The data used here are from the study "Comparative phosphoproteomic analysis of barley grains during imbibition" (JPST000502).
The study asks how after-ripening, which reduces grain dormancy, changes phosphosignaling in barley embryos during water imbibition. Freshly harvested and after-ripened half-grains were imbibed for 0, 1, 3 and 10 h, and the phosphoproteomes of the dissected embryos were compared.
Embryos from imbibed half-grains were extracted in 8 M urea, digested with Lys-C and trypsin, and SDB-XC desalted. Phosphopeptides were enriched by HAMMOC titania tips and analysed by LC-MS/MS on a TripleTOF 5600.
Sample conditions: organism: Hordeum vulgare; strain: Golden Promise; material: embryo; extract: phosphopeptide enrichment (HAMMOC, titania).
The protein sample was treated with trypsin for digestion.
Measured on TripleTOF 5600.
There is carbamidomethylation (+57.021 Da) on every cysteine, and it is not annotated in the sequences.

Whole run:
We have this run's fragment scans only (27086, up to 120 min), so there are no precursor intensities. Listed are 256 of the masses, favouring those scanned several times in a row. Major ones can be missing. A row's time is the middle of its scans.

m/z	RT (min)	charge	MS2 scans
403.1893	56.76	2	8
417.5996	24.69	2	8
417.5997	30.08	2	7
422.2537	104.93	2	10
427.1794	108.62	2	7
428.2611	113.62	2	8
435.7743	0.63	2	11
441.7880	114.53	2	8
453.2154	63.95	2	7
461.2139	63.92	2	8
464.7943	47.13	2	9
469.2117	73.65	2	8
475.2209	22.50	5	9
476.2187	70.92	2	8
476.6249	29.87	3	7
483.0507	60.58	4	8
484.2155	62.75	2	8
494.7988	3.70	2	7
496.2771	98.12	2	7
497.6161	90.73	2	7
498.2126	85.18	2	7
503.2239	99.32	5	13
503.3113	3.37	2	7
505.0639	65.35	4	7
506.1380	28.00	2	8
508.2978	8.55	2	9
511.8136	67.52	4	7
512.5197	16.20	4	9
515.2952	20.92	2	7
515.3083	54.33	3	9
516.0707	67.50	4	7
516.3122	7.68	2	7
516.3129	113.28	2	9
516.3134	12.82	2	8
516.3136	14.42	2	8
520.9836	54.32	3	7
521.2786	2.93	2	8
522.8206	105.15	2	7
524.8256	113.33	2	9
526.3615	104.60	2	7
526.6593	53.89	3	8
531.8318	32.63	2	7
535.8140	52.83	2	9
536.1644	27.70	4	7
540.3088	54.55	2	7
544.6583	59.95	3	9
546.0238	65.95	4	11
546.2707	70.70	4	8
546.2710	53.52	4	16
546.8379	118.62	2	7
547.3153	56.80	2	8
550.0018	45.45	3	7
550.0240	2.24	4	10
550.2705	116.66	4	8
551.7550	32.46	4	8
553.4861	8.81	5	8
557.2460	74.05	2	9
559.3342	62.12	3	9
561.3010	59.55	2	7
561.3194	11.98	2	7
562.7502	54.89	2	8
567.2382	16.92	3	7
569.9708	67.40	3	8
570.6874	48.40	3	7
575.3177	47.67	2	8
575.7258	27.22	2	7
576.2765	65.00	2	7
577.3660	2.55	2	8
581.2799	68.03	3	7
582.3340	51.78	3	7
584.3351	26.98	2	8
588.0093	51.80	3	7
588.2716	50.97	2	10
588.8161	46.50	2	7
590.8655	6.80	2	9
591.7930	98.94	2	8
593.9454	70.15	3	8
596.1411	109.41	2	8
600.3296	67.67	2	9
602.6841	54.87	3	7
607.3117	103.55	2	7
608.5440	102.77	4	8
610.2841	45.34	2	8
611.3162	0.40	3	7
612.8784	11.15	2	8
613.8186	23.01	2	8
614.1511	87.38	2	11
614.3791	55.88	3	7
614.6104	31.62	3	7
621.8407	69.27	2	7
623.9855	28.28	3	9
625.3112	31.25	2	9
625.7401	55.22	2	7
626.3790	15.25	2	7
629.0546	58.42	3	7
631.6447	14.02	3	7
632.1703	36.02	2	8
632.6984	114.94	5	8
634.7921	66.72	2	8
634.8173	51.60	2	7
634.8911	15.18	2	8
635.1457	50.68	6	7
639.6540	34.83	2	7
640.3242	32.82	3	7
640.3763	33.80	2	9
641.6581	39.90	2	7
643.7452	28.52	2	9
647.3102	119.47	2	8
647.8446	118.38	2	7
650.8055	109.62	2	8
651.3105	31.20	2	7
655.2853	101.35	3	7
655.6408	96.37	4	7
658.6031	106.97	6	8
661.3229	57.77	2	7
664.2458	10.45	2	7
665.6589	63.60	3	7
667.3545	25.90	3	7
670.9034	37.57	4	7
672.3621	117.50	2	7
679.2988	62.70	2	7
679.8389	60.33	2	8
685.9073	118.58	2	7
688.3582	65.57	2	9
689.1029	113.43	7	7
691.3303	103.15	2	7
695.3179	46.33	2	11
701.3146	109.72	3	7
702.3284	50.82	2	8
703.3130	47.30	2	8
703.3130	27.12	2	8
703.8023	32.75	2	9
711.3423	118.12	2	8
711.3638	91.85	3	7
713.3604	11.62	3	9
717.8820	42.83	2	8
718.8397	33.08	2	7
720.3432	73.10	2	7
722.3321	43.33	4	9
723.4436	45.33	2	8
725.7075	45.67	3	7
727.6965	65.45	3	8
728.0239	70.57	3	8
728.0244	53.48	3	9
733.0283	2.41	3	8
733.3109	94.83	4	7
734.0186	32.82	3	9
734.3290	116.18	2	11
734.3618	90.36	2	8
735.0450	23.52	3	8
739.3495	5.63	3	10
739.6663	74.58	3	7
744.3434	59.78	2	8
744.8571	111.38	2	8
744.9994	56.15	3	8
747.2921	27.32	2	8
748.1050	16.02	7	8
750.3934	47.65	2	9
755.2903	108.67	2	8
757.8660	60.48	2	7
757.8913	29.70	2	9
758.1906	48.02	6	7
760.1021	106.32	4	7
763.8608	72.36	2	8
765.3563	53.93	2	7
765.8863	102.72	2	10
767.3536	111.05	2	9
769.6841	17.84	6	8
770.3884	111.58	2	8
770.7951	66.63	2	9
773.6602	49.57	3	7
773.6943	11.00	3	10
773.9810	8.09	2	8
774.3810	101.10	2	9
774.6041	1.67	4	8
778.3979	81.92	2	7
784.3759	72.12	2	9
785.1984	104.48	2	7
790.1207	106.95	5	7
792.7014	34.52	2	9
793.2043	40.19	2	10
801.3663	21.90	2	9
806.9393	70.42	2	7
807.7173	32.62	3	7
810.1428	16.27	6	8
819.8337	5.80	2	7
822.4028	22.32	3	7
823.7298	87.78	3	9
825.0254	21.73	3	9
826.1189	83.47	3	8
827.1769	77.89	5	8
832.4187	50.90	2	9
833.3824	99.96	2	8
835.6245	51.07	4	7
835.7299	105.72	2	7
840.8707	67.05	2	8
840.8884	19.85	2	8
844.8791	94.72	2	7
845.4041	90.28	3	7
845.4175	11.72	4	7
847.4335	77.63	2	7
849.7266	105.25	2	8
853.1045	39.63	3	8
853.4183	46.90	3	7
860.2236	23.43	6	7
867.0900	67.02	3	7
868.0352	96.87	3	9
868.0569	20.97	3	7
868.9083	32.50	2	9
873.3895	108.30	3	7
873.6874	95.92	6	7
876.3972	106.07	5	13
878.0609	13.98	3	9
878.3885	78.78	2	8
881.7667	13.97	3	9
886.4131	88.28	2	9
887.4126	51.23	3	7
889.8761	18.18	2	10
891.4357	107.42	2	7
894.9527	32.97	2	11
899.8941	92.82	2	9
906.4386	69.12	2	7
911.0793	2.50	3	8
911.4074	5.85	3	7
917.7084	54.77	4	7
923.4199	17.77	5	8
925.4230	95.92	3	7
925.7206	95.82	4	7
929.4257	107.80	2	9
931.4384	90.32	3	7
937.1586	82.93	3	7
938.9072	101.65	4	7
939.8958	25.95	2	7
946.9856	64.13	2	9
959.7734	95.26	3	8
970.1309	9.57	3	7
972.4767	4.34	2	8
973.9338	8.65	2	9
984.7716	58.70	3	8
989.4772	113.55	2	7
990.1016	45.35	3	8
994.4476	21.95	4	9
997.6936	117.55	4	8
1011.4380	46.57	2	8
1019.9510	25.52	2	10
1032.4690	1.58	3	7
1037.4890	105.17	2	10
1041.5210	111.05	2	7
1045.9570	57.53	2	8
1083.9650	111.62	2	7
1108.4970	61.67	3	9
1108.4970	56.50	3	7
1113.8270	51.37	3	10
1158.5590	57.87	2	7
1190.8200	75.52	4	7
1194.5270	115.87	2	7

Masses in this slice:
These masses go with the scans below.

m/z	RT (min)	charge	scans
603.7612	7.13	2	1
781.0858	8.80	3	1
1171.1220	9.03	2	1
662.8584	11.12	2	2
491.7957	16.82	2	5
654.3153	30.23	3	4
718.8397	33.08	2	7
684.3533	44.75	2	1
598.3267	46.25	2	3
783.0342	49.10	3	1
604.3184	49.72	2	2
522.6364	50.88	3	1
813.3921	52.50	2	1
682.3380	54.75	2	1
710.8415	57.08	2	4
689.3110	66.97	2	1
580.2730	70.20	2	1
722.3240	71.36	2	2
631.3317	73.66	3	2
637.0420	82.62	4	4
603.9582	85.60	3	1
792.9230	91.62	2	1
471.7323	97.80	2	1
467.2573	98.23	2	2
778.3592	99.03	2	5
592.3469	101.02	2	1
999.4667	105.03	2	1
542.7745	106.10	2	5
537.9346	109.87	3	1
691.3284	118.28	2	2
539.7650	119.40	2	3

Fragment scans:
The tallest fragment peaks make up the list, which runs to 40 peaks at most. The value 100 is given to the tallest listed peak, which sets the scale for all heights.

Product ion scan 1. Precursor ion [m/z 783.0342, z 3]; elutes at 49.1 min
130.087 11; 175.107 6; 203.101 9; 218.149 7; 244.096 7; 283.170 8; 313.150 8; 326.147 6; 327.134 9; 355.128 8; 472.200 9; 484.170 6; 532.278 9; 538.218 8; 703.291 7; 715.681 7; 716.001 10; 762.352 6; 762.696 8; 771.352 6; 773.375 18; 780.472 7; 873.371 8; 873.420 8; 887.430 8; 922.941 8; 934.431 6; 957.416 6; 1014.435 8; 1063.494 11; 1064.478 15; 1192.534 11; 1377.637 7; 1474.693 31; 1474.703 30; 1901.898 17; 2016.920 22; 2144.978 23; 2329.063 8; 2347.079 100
Marked peaks: 218.149: y2 +AK; 532.278: y5 +AGW; 934.431: y8 +ESW; 1063.494: y9 +E; 1192.534: y10 +E; 1377.637: y12 +GK; 1474.693: y13 +P; 773.375: y14++ +A; 887.430: y16++ +EV; 922.941: y17++ +A; 1901.898: y18 +G; 2016.920: y19 +D; 2144.978: y20 +Q; 203.101: b2 +TT; 703.291: b7; 130.087: y1-NH3; 1064.478: y20-NH3++; 313.150: b3-H2O; 175.107: a2; 2347.079: parent
Matches:
  TTQDGAEVAPGKEEESWAGWAK (prob. 0.99)

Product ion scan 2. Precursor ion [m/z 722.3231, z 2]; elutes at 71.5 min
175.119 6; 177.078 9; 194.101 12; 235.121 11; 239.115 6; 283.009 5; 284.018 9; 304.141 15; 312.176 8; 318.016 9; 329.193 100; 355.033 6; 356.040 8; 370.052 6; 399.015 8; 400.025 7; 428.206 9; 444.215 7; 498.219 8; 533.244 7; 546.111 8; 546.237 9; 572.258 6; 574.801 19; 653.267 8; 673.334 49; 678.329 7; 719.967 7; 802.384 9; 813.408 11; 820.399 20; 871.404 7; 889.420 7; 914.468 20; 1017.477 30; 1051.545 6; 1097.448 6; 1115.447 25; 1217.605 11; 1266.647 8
Marked peaks: 175.119: y1 +R; 329.193: y3 +PG; 444.215: y4 +D; 813.408: y9; 914.468: y10 +T; 1051.545: y11 +H; 574.801: y12++ +P; 1115.447: b12; 1217.605: y13-H3PO4; 533.244: b6-H3PO4; 1017.477: b12-H3PO4; 1097.448: b12-H2O; 673.334: parent-H3PO4++; 235.121: int(PH); 239.115: int(HT)
Matches:
  AGS[Phospho]PHTGAGALDPGR (prob. 0.99)

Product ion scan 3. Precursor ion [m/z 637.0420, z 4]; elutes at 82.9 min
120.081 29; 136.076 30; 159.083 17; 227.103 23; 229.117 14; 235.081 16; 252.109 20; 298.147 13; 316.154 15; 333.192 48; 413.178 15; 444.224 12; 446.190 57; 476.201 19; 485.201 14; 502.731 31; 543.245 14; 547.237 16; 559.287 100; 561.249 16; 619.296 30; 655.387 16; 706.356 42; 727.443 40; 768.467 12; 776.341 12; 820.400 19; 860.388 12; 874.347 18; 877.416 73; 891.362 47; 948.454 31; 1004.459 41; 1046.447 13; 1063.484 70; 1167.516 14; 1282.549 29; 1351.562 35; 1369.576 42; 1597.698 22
Marked peaks: 333.192: y2 +WK; 559.287: y4 +PE; 706.356: y5 +F; 820.400: y6 +N; 877.416: y7 +G; 948.454: y8 +A; 1063.484: y9 +D; 252.109: b2 +NH; 476.201: b4 +SH; 547.237: b5 +A; 776.341: b7 +TQ; 891.362: b8 +D; 446.190: b8++; 1004.459: b9 +L; 502.731: b9++; 1167.516: b10 +Y; 1282.549: b11 +D; 1369.576: b12 +S; 1597.698: b14 +ID; 444.224: y3-H2O; 860.388: y7-NH3; 235.081: b2-NH3; 874.347: b8-NH3; 1351.562: b12-H2O; 227.103: int(PE); 229.117: int(DL); 120.081: Imm-F; 136.076: Imm-Y
Matches:
  NHSHATQDLYDSIDAGNFPEWK (prob. 0.99)

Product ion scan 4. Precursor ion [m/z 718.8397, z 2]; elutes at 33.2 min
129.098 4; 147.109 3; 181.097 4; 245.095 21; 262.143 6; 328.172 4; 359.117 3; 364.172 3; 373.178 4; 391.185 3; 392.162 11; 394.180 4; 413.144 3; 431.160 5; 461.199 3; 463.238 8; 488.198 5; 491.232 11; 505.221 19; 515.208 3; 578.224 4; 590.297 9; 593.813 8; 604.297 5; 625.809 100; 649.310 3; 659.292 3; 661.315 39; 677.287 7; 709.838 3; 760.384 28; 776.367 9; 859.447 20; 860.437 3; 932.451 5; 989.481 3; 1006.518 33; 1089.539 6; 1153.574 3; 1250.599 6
Marked peaks: 262.143: y2 +DK; 391.185: y3 +E; 505.221: y4 +N; 604.297: y5 +V; 661.315: y6 +G; 760.384: y7 +V; 859.447: y8 +V; 1006.518: y9 +F; 1153.574: y10 +M[Oxidation]; 1250.599: y11 +P; 625.809: y11++; 431.160: b4; 578.224: b5 +F; 677.287: b6 +V; 776.367: b7 +V; 932.451: b9 +GV; 373.178: y3-H2O; 488.198: y4-NH3; 989.481: y9-NH3; 593.813: y11-CH4SO++; 413.144: b4-H2O; 659.292: b6-H2O; 709.838: parent-H2O++; 245.095: int(PM[Oxidation]); 392.162: int(PM[Oxidation]F); 394.180: int(M[Oxidation]FV); 491.232: int(PM[Oxidation]FV); 590.297: int(PM[Oxidation]FVV)
Matches:
  DAPM[Oxidation]FVVGVNEDK (prob. 0.99)

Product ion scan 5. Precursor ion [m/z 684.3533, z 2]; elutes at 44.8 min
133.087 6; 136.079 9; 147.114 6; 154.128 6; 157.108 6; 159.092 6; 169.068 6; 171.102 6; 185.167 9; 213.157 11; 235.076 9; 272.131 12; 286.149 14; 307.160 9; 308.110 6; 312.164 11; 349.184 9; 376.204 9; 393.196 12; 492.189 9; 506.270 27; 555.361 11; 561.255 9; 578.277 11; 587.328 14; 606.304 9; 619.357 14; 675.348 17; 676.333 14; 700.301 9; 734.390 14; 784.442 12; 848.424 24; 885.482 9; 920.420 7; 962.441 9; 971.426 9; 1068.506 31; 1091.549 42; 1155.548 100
Marked peaks: 393.196: y3 +M[Oxidation]AR; 506.270: y4 +I; 619.357: y5 +I; 734.390: y6 +D; 848.424: y7 +N; 1068.506: y9 +GY; 1155.548: y10 +S; 578.277: y10++; 213.157: b2 +VL; 157.108: y1-H2O; 555.361: y5-CH4SO; 1091.549: y10-CH4SO; 185.167: a2; 675.348: parent-H2O++
Matches:
  VLSGYNDIIM[Oxidation]AR (prob. 0.99)

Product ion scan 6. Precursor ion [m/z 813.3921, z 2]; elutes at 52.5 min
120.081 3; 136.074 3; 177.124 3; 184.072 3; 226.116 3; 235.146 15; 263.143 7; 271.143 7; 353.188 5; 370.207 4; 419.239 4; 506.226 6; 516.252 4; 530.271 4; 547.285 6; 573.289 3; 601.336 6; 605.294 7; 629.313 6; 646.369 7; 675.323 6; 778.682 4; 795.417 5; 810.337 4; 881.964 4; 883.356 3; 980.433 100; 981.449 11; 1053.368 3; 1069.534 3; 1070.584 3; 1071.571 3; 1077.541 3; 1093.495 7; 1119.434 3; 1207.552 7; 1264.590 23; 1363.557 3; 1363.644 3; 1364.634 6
Marked peaks: 506.226: y4; 605.294: y5 +V; 980.433: y8 +PYD; 1093.495: y9 +L; 1207.552: y10 +N; 1264.590: y11 +G; 1363.644: y12 +V; 263.143: b2 +VY; 516.252: b5-NH3; 235.146: a2; 271.143: int(VGN); 136.074: Imm-Y
Matches:
  VYVGNLPYDVDSER (prob. 0.99)

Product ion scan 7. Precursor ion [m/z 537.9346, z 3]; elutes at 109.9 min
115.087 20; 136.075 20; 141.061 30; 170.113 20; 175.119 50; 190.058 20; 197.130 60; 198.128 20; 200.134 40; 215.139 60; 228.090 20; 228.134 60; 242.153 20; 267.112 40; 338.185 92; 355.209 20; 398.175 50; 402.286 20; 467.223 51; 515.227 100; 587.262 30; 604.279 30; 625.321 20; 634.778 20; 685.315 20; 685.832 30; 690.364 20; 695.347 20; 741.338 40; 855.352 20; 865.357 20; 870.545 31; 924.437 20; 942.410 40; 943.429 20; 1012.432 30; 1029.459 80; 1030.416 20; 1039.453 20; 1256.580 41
Marked peaks: 175.119: y1 +R; 338.185: y2 +Y; 467.223: y3 +E; 604.279: y4 +H; 741.338: y5 +H; 942.410: y7 +SN; 1029.459: y8 +S; 515.227: y8++; 1256.580: y10 +NI; 587.262: y4-NH3; 1012.432: y8-NH3; 215.139: a2; 228.134: int(LN); 136.075: Imm-Y
Matches:
  ELLNISSNHHEYR (prob. 0.99)

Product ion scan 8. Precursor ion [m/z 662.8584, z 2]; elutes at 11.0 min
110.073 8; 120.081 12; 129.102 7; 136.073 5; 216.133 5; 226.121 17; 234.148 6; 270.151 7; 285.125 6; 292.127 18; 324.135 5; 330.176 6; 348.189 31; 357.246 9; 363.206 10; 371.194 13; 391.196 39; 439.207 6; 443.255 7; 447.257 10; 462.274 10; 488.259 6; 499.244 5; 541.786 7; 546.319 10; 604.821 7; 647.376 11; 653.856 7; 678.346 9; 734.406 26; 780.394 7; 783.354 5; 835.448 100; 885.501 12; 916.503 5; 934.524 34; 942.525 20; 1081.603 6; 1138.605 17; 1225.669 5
Marked peaks: 234.148: y2 +SK; 348.189: y3 +N; 447.257: y4 +V; 546.319: y5 +V; 647.376: y6 +T; 734.406: y7 +S; 835.448: y8 +T; 934.524: y9 +V; 1081.603: y10 +F; 1138.605: y11 +G; 391.196: b4; 678.346: b7 +VTS; 129.102: y1-H2O; 330.176: y3-H2O; 916.503: y9-H2O; 604.821: y12-NH3++; 226.121: b3-H2O; 216.133: a3; 363.206: a4; 653.856: parent-H2O++; 292.127: int(SGF); 120.081: Imm-F
Matches:
  VSGFVTSTVVNSK (prob. 0.99)

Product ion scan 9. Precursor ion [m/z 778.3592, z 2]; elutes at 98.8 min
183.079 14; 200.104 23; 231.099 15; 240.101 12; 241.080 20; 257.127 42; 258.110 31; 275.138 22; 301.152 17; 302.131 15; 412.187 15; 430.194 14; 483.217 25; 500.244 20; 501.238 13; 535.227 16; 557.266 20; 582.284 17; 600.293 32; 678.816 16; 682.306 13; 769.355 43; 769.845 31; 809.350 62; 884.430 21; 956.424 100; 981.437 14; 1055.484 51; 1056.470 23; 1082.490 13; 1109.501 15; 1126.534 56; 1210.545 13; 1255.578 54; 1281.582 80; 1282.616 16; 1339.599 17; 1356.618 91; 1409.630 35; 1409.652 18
Marked peaks: 275.138: y2 +QQ; 500.244: y4 +PQ; 557.266: y5 +G; 809.350: y7 +HD; 956.424: y8 +F; 1055.484: y9 +V; 1126.534: y10 +A; 1255.578: y11 +E; 1356.618: y12 +T; 678.816: y12++; 200.104: b2 +AQ; 301.152: b3 +T; 430.194: b4 +E; 501.238: b5 +A; 600.293: b6 +V; 884.430: b8 +FH; 1056.470: b10 +DG; 1281.582: b12 +PQ; 1409.652: b13 +Q; 257.127: y2-H2O; 258.110: y2-NH3; 1109.501: y10-NH3; 1339.599: y12-NH3; 183.079: b2-NH3; 412.187: b4-H2O; 483.217: b5-H2O; 582.284: b6-H2O; 981.437: b9-H2O; 769.355: parent-H2O++; 769.845: parent-NH3++; 231.099: int(TE)
Matches:
  AQTEAVFHDGPQQQ (prob. 0.99)

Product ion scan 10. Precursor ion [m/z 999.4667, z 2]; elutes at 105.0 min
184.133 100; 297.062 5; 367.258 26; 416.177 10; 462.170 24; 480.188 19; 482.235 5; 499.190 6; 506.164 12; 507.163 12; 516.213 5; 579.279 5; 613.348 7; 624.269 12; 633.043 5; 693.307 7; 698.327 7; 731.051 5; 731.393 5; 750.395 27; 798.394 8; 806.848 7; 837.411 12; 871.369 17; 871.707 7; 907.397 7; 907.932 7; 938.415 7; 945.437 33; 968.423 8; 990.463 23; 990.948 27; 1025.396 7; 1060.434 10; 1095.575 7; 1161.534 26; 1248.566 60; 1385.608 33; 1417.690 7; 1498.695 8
Marked peaks: 945.437: y8; 1161.534: y10 +TD; 1248.566: y11 +S; 1385.608: y12 +H; 693.307: y12++; 1498.695: y13 +L; 907.397: y16++ +NSN; 750.395: b7; 837.411: b8 +S; 482.235: b5-H2O; 990.463: parent-H2O++; 990.948: parent-NH3++
Matches:
  LANSNLHSTDSNYGYVSR (prob. 0.90)

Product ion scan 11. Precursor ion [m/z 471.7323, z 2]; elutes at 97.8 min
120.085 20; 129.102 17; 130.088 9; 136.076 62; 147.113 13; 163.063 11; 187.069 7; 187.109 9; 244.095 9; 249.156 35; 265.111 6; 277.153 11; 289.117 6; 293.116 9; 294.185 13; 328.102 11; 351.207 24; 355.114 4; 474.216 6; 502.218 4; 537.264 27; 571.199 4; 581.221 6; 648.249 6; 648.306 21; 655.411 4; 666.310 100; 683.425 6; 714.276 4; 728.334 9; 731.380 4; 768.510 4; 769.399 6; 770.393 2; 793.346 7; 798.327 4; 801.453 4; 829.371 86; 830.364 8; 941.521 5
Marked peaks: 147.113: y1 +K; 294.185: y2 +F; 351.207: y3 +G; 537.264: y5 +GE; 666.310: y6 +E; 829.371: y7 +Y; 277.153: b2 +IY; 129.102: y1-H2O; 130.088: y1-NH3; 648.306: y6-H2O; 249.156: a2; 244.095: int(GEG); 293.116: int(YE); 136.076: Imm-Y
Matches:
  IYEGEGFK (prob. 0.99)

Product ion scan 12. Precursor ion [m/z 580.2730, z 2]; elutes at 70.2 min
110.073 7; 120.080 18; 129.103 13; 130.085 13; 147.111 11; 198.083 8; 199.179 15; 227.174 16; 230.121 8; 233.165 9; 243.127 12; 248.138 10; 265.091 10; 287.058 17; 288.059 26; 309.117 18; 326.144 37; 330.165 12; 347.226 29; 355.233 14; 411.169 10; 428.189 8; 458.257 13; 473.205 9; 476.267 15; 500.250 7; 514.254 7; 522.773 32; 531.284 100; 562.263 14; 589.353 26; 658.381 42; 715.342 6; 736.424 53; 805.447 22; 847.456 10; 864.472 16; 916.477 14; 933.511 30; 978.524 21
Marked peaks: 147.111: y1 +K; 347.226: y3 +SL; 476.267: y4 +E; 589.353: y5 +L; 736.424: y6 +F; 864.472: y7 +Q; 978.524: y8 +N; 129.103: y1-H2O; 130.085: y1-NH3; 458.257: y4-H2O; 230.121: y4-NH3++; 847.456: y7-NH3; 198.083: b2-H3PO4; 326.144: b3-H3PO4; 473.205: b4-H3PO4; 715.342: b6-H3PO4; 531.284: parent-H3PO4++; 330.165: int(LES); 120.080: Imm-F
Matches:
  T[Phospho]NQFLESLK (prob. 0.99)

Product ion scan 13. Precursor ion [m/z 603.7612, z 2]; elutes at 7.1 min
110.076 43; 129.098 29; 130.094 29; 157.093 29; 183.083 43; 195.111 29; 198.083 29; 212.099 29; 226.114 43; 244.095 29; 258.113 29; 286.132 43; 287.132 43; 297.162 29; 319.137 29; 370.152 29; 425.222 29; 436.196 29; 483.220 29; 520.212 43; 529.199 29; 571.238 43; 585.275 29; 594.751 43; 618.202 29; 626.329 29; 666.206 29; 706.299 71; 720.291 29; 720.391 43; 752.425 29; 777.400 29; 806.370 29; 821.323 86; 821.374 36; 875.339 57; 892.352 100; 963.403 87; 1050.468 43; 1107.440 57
Marked peaks: 319.137: y2 +HY; 520.212: y4 +SN; 706.299: y5 +W; 821.323: y6 +D; 892.352: y7 +A; 963.403: y8 +A; 1107.440: y10 +GS; 875.339: y7-NH3; 226.114: b3-H2O; 297.162: b4-H2O; 483.220: b6-H2O; 594.751: parent-H2O++; 287.132: int(GSAA)
Matches:
  VGSAADWSNHY (prob. 0.99)

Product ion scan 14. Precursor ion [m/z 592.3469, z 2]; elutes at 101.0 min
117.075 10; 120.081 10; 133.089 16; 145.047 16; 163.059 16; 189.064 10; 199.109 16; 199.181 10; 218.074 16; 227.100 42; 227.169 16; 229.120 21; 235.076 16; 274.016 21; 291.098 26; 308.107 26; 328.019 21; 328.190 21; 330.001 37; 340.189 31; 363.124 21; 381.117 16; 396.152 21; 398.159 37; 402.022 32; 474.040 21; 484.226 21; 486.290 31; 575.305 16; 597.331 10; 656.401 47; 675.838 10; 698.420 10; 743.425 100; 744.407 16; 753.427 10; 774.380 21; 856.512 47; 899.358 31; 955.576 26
Marked peaks: 486.290: y4; 656.401: y6 +GL; 743.425: y7 +S; 856.512: y8 +L; 955.576: y9 +V; 229.120: b2 +LD; 328.190: b3 +V; 698.420: b7; 340.189: int(LPE)
Matches:
  LDVLSGLPEIK (prob. 0.90)

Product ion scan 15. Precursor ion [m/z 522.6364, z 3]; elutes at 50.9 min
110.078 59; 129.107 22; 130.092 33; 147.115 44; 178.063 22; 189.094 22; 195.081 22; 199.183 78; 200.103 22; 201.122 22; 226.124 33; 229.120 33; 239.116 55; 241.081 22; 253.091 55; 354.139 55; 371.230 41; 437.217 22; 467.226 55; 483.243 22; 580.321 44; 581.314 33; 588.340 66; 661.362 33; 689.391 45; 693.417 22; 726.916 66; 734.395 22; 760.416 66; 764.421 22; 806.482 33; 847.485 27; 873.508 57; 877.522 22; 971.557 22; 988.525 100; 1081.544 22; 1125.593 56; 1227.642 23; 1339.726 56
Marked peaks: 147.115: y1 +K; 588.340: y5; 689.391: y6 +T; 760.416: y7 +A; 873.508: y8 +L; 988.525: y9 +D; 1125.593: y10 +H; 1339.726: y12 +LT; 726.916: y13++ +L; 806.482: b7; 877.522: b8 +A; 371.230: y3-H2O; 661.362: y12-H2O++; 580.321: b11-H2O++; 199.183: a2; 200.103: int(AQ); 229.120: int(DL); 239.116: int(TH); 437.217: int(HDLA); 467.226: int(LTHD)
Matches:
  LLLTHDLATAQELK (prob. 0.99)

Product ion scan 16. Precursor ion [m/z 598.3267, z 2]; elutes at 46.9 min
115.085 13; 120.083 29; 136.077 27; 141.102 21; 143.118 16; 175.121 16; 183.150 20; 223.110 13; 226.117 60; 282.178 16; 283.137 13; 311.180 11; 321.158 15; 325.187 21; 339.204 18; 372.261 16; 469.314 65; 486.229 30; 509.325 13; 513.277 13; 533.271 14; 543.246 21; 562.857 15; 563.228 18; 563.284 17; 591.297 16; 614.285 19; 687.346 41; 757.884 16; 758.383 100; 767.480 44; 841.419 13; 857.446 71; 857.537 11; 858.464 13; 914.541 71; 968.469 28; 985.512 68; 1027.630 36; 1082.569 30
Marked peaks: 175.121: y1 +R; 687.346: y5; 758.383: y6 +A; 857.446: y7 +V; 985.512: y8 +Q; 1082.569: y9 +P; 339.204: b3 +LPQ; 858.464: b8; 321.158: y2-NH3; 968.469: y8-NH3; 533.271: y9-NH3++; 183.150: a2; 226.117: int(PQ); 325.187: int(PQV); 136.077: Imm-Y
Matches:
  LPQVASYVYR (prob. 0.99)

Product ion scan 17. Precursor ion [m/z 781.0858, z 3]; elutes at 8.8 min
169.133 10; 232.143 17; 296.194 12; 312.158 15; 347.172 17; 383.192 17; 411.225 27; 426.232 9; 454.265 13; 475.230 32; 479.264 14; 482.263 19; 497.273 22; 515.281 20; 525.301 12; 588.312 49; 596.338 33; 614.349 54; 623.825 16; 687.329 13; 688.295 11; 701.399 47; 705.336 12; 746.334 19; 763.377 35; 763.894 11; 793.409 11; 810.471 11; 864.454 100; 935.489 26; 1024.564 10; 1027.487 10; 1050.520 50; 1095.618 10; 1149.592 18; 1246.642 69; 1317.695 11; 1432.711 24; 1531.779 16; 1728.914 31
Marked peaks: 232.143: y2 +GR; 347.172: y3 +D; 475.230: y4 +Q; 588.312: y5 +L; 701.399: y6 +I; 864.454: y7 +Y; 935.489: y8 +A; 1050.520: y9 +D; 1149.592: y10 +V; 1246.642: y11 +P; 623.825: y11++; 1317.695: y12 +A; 1432.711: y13 +D; 1531.779: y14 +V; 515.281: b6; 614.349: b7 +V; 810.471: b9 +PV; 1024.564: b11 +VD; 1095.618: b12 +A; 426.232: b5-H2O; 497.273: b6-H2O; 596.338: b7-H2O; 312.158: int(PVD); 383.192: int(VDAP); 411.225: int(PVVD); 482.263: int(PVVDA)
Matches:
  AASLTAVPVVDAPVDAYILQDGR (prob. 0.99)

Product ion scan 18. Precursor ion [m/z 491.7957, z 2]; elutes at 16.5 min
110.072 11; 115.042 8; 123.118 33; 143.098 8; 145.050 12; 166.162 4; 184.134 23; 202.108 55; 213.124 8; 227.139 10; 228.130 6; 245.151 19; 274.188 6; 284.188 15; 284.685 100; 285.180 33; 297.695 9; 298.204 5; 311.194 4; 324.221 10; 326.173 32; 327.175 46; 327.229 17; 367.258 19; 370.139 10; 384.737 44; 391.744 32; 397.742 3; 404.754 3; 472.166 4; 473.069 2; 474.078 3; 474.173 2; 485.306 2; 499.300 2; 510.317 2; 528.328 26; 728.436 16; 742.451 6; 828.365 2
Marked peaks: -
Matches: unidentified

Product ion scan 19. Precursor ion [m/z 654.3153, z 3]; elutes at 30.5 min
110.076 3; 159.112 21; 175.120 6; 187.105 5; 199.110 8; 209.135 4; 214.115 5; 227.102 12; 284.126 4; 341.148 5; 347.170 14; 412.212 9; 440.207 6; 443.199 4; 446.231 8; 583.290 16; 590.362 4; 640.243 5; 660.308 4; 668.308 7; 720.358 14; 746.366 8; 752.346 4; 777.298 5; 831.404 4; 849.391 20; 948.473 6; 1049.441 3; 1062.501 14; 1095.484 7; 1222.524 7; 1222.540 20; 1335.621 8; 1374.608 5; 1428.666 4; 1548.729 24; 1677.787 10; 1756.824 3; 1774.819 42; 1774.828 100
Marked peaks: 175.120: y1 +R; 347.170: y3 +GD; 446.231: y4 +V; 583.290: y5 +H; 720.358: y6 +H; 849.391: y7 +E; 948.473: y8 +V; 1062.501: y9 +N; 1222.540: y10 +C; 1335.621: y11 +I; 668.308: y11++; 746.366: y13++ +GV; 1548.729: y14 +G; 1677.787: y15 +E; 1774.828: y16 +P; 187.105: b2 +SV; 1756.824: y16-H2O; 159.112: a2; 227.102: int(PE); 284.126: int(PEG)
Matches:
  SVPEGGVICNVEHHVGDR (prob. 0.99)

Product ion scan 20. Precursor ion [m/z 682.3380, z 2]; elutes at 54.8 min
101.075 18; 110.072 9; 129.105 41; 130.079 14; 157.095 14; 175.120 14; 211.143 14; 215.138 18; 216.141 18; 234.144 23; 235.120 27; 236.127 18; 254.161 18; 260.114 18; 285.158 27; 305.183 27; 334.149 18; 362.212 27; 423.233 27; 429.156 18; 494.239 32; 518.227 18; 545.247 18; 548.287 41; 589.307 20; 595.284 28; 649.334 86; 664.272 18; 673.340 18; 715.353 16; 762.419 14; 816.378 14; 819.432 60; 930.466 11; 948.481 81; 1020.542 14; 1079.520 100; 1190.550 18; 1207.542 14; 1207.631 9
Marked peaks: 234.144: y2 +SK; 305.183: y3 +A; 548.287: y5 +WG; 649.334: y6 +T; 762.419: y7 +L; 819.432: y8 +G; 948.481: y9 +E; 1079.520: y10 +M; 157.095: b2 +GV; 285.158: b3 +Q; 545.247: b5 +ME; 715.353: b7 +GL; 816.378: b8 +T; 930.466: y9-H2O; 1190.550: y11-NH3; 595.284: y11-H2O++; 129.105: a2; 673.340: parent-H2O++; 215.138: int(LT)
Matches:
  GVQMEGLTWGASK (prob. 0.99)

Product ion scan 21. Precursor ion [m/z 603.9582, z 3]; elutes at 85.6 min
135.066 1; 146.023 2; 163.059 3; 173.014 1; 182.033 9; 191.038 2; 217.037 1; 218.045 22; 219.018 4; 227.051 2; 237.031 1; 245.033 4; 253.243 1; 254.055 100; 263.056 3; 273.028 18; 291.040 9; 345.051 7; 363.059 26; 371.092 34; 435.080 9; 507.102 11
Marked peaks: -
Matches: no peptide assigned

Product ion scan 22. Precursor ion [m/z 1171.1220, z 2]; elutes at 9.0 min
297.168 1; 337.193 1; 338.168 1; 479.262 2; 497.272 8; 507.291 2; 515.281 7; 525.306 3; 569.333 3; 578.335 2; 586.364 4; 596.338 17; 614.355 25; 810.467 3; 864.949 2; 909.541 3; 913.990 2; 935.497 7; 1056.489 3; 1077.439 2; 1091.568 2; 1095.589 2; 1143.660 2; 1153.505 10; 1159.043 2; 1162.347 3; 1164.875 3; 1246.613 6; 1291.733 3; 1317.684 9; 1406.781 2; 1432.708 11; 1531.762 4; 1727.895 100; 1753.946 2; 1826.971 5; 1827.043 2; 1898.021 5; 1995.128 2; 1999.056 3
Same neutral mass as scan 17, in a different charge state and at about the same time. Recurring here: that scan's b6, b7, b9, y8, y12, y13 and y14.
Marked peaks: 935.497: y8; 1317.684: y12; 1432.708: y13 +D; 1531.762: y14 +V; 1727.895: y16 +PV; 1826.971: y17 +V; 913.990: y17++; 1898.021: y18 +A; 1999.056: y19 +T; 515.281: b6; 614.355: b7 +V; 810.467: b9 +PV; 909.541: b10 +V; 1291.733: b14; 1753.946: b18; 1091.568: y21-NH3++; 497.272: b6-H2O; 596.338: b7-H2O
Matches:
  AASLTAVPVVDAPVDAYILQDGR (prob. 0.99)

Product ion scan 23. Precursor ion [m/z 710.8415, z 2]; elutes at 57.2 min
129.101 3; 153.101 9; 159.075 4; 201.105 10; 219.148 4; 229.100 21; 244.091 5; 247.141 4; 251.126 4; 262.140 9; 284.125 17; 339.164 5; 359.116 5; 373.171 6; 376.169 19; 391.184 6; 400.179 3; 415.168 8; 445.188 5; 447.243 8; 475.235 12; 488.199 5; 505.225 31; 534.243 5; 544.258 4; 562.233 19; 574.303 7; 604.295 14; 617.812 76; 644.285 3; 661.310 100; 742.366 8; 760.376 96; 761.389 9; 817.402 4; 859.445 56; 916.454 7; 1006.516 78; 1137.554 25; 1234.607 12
Against scan 4, the neutral mass is about 16.00 Da lighter. Shared peaks include that scan's y2, y3, y4, y5, y8 and y9. Shifted by that mass: that scan's b4 to 415.168, b5 to 562.233, b7 to 760.376, b9 to 916.454, y10 to 1137.554.
Marked peaks: 262.140: y2 +DK; 391.184: y3 +E; 505.225: y4 +N; 604.295: y5 +V; 859.445: y8 +VVG; 1006.516: y9 +F; 1137.554: y10 +M; 1234.607: y11 +P; 617.812: y11++; 284.125: b3 +DAP; 415.168: b4 +M; 562.233: b5 +F; 661.310: b6 +V; 760.376: b7 +V; 817.402: b8 +G; 916.454: b9 +V; 373.171: y3-H2O; 488.199: y4-NH3; 644.285: y6-NH3; 742.366: b7-H2O; 159.075: a2; 534.243: a5; 201.105: int(PM-CO); 229.100: int(PM); 376.169: int(PMF); 475.235: int(PMFV); 574.303: int(PMFVV)
Matches:
  DAPMFVVGVNEDK (prob. 0.99)

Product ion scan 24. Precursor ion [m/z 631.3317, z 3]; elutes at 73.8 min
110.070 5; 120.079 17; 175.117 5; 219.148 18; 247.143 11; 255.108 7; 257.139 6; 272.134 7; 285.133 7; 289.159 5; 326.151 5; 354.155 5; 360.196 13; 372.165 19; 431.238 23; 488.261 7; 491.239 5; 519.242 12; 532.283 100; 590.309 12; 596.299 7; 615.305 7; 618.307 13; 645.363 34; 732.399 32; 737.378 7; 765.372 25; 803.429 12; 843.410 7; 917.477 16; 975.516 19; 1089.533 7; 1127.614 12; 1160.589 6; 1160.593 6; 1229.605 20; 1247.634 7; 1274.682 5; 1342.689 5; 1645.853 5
Marked peaks: 175.117: y1 +R; 289.159: y2 +N; 360.196: y3 +A; 431.238: y4 +A; 532.283: y5 +T; 645.363: y6 +I; 732.399: y7 +S; 803.429: y8 +A; 917.477: y9 +N; 1127.614: y11 +PI; 1274.682: y12 +F; 1645.853: y15 +YAH; 247.143: b2 +FV; 618.307: b5 +YAH; 765.372: b6 +F; 975.516: b8 +PI; 488.261: b8++; 1089.533: b9 +N; 1160.589: b10 +A; 1247.634: b11 +S; 272.134: y2-NH3; 1229.605: b11-H2O; 615.305: b11-H2O++; 1342.689: b12-H2O; 219.148: a2; 590.309: a5; 737.378: a6; 257.139: int(HF-CO); 285.133: int(HF); 372.165: int(YAH); 110.070: Imm-H; 120.079: Imm-F
Matches:
  FVYAHFPINASITAANR (prob. 0.99)

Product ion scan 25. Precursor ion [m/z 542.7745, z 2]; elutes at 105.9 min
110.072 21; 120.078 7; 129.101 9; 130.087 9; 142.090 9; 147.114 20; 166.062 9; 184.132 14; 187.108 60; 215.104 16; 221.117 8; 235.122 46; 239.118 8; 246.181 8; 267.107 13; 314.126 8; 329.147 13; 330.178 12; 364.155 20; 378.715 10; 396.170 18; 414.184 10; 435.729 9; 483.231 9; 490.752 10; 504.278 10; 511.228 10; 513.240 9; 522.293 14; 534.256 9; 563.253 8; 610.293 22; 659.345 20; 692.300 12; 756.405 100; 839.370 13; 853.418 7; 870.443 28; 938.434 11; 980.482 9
Marked peaks: 147.114: y1 +K; 246.181: y2 +V; 522.293: y4 +EF; 659.345: y5 +H; 330.178: y5++; 756.405: y6 +P; 870.443: y7 +N; 435.729: y7++; 215.104: b2 +DV; 329.147: b3 +N; 563.253: b5 +PH; 692.300: b6 +E; 839.370: b7 +F; 938.434: b8 +V; 129.101: y1-H2O; 130.087: y1-NH3; 504.278: y4-H2O; 853.418: y7-NH3; 187.108: a2; 534.256: parent-NH3++; 235.122: int(PH); 267.107: int(HE); 511.228: int(PHEF); 110.072: Imm-H
Matches:
  DVNPHEFVK (prob. 0.99)

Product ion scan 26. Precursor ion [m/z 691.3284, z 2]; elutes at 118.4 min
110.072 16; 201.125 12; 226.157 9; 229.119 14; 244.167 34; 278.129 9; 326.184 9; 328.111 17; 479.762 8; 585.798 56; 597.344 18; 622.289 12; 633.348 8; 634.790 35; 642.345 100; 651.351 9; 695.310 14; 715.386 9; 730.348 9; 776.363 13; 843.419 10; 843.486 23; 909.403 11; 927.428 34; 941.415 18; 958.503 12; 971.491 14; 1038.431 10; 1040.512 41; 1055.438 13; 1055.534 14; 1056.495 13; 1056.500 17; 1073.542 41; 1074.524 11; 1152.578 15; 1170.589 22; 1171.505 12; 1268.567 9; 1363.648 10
Marked peaks: 244.167: y2 +PK; 695.310: y5 +RQS[Phospho]; 1056.495: y8 +DFV; 1171.505: y9 +D; 1268.567: y10 +P; 634.790: y10++; 971.491: b8; 226.157: y2-H2O; 597.344: y5-H3PO4; 843.486: y7-H3PO4; 958.503: y8-H3PO4; 479.762: y8-H3PO4++; 1073.542: y9-H3PO4; 1170.589: y10-H3PO4; 585.798: y10-H3PO4++; 1040.512: b9-H3PO4; 642.345: parent-H3PO4++; 730.348: int(PDDFVR)
Matches:
  IPDDFVRQS[Phospho]PK (prob. 0.99)

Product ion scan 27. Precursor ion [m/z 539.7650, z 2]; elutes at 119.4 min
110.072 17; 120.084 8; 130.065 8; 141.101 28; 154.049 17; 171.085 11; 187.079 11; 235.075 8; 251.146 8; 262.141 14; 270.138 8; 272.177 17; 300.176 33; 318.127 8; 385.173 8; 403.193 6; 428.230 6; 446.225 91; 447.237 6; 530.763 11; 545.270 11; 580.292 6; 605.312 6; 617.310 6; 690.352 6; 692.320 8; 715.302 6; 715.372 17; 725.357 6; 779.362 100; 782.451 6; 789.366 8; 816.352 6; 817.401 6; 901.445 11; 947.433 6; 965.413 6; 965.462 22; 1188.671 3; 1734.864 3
Marked peaks: 262.141: y2 +DK; 446.225: y4 +PS; 692.320: y6 +M[Oxidation]V; 779.362: y7 +S; 300.176: b2 +LW; 817.401: b7; 901.445: y8-CH4SO; 947.433: y8-H2O; 272.177: a2; 530.763: parent-H2O++; 235.075: int(SM[Oxidation])
Matches:
  LWSM[Oxidation]VPSDK (prob. 0.95)

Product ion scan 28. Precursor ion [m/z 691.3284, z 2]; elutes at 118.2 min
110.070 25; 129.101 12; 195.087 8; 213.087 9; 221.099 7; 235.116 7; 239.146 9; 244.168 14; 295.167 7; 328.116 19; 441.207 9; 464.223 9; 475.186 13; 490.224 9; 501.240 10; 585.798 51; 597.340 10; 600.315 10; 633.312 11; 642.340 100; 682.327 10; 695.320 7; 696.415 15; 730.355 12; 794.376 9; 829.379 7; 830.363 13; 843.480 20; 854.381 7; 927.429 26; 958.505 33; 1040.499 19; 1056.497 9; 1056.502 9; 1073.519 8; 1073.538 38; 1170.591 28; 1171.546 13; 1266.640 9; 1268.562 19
Same precursor as scan 26 and at about the same time. Shared peaks include that scan's y2, y5, y8 and y10.
Marked peaks: 244.168: y2 +PK; 695.320: y5 +RQS[Phospho]; 794.376: y6 +V; 1056.497: y8 +DF; 1268.562: y10 +PD; 129.101: y1-H2O; 597.340: y5-H3PO4; 696.415: y6-H3PO4; 843.480: y7-H3PO4; 958.505: y8-H3PO4; 1073.538: y9-H3PO4; 1170.591: y10-H3PO4; 585.798: y10-H3PO4++; 1040.499: b9-H3PO4; 642.340: parent-H3PO4++; 682.327: parent-H2O++; 213.087: int(PD)
Matches:
  IPDDFVRQS[Phospho]PK (prob. 0.99)

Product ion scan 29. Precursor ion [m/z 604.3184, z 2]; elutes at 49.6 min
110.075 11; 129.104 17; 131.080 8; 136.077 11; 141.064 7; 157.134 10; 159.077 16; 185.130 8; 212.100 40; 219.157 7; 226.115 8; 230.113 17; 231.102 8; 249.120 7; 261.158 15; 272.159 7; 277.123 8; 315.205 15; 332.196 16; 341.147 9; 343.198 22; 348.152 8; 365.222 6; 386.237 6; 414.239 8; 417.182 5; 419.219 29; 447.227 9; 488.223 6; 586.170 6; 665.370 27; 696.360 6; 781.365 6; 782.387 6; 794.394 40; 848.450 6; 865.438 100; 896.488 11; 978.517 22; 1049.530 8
Marked peaks: 261.158: y2 +NK; 332.196: y3 +A; 419.219: y4 +S; 665.370: y6 +FV; 794.394: y7 +E; 865.438: y8 +A; 978.517: y9 +I; 159.077: b2 +AS; 230.113: b3 +A; 343.198: b4 +I; 414.239: b5 +A; 129.104: y1-H2O; 141.064: b2-H2O; 212.100: b3-H2O; 131.080: a2; 315.205: a4; 157.134: int(AI-CO); 185.130: int(AI); 272.159: int(SAI); 447.227: int(AEFV)
Matches:
  ASAIAEFVSANK (prob. 0.99)

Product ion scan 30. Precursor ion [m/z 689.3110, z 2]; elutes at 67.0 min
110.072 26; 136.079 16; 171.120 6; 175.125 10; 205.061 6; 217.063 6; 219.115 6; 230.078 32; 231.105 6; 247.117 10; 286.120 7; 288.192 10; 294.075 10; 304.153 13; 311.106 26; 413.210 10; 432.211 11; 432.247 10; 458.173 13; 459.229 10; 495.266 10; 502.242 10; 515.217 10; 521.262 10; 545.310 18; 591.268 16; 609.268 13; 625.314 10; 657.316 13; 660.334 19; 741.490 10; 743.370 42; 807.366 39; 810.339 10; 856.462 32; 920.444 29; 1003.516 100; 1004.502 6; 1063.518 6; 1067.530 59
Marked peaks: 545.310: y4; 660.334: y5 +D; 807.366: y6 +M[Oxidation]; 920.444: y7 +L; 1067.530: y8 +F; 311.106: b2 +YM[Oxidation]; 458.173: b3 +F; 743.370: y6-CH4SO; 1003.516: y8-CH4SO; 657.316: parent-CH4SO++; 136.079: Imm-Y
Matches:
  YM[Oxidation]FLM[Oxidation]DLQER (prob. 0.99)

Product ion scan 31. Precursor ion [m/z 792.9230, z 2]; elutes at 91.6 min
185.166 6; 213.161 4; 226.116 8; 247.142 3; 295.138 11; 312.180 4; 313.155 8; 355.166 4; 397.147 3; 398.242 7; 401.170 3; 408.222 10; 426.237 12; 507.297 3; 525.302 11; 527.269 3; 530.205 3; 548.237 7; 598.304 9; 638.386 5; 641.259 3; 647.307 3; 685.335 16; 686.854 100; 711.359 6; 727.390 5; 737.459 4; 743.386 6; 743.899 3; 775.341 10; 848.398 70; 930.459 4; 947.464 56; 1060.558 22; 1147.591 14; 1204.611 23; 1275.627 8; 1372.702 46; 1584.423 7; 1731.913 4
Marked peaks: 312.180: y2 +HR; 527.269: y4 +NT; 598.304: y5 +A; 685.335: y6 +S; 848.398: y7 +Y; 947.464: y8 +V; 1060.558: y9 +I; 1147.591: y10 +S; 1204.611: y11 +G; 1275.627: y12 +A; 1372.702: y13 +P; 686.854: y13++; 743.386: y14++ +I; 213.161: b2 +VI; 525.302: b6; 638.386: b7 +I; 737.459: b8 +V; 930.459: y8-NH3; 507.297: b6-H2O; 185.166: a2; 426.237: int(PAGSI)
Matches:
  VIPAGSIVYSANTHR (prob. 0.90)

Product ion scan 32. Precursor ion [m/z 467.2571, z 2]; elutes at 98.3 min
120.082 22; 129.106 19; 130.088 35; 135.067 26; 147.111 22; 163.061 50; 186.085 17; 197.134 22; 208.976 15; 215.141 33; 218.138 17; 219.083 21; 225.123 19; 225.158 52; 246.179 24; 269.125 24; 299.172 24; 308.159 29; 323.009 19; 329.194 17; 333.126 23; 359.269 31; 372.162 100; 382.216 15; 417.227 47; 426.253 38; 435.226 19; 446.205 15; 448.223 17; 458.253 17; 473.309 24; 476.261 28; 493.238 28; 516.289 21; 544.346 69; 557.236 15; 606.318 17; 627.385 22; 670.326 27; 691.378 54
Marked peaks: 147.111: y1 +K; 246.179: y2 +V; 359.269: y3 +L; 473.309: y4 +N; 544.346: y5 +A; 691.378: y6 +M[Oxidation]; 130.088: y1-NH3; 627.385: y6-CH4SO; 225.123: b2-H2O; 372.162: b3-H2O; 557.236: b5-H2O; 670.326: b6-H2O; 215.141: a2; 458.253: parent-H2O++; 186.085: int(AN); 299.172: int(ANL); 446.205: int(LM[Oxidation]AN)
Matches:
  ELM[Oxidation]ANLVK (prob. 0.99)

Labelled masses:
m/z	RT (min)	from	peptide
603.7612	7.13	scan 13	VGSAADWSNHY
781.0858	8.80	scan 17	AASLTAVPVVDAPVDAYILQDGR
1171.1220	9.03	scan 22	AASLTAVPVVDAPVDAYILQDGR
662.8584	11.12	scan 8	VSGFVTSTVVNSK
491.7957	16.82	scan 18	unassigned
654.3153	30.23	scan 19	SVPEGGVICNVEHHVGDR
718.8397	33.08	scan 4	DAPM[Oxidation]FVVGVNEDK
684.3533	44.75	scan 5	VLSGYNDIIM[Oxidation]AR
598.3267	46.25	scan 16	LPQVASYVYR
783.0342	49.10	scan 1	TTQDGAEVAPGKEEESWAGWAK
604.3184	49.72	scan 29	ASAIAEFVSANK
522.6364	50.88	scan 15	LLLTHDLATAQELK
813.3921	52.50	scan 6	VYVGNLPYDVDSER
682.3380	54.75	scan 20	GVQMEGLTWGASK
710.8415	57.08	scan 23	DAPMFVVGVNEDK
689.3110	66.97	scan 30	YM[Oxidation]FLM[Oxidation]DLQER
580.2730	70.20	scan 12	T[Phospho]NQFLESLK
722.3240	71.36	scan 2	AGS[Phospho]PHTGAGALDPGR
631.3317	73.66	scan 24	FVYAHFPINASITAANR
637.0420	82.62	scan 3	NHSHATQDLYDSIDAGNFPEWK
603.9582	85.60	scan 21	unassigned
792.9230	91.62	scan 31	VIPAGSIVYSANTHR
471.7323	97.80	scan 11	IYEGEGFK
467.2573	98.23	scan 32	ELM[Oxidation]ANLVK
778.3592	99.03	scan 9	AQTEAVFHDGPQQQ
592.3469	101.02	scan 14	LDVLSGLPEIK
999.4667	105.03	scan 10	LANSNLHSTDSNYGYVSR
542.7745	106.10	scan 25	DVNPHEFVK
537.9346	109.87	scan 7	ELLNISSNHHEYR
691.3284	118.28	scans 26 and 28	IPDDFVRQS[Phospho]PK
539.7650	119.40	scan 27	LWSM[Oxidation]VPSDK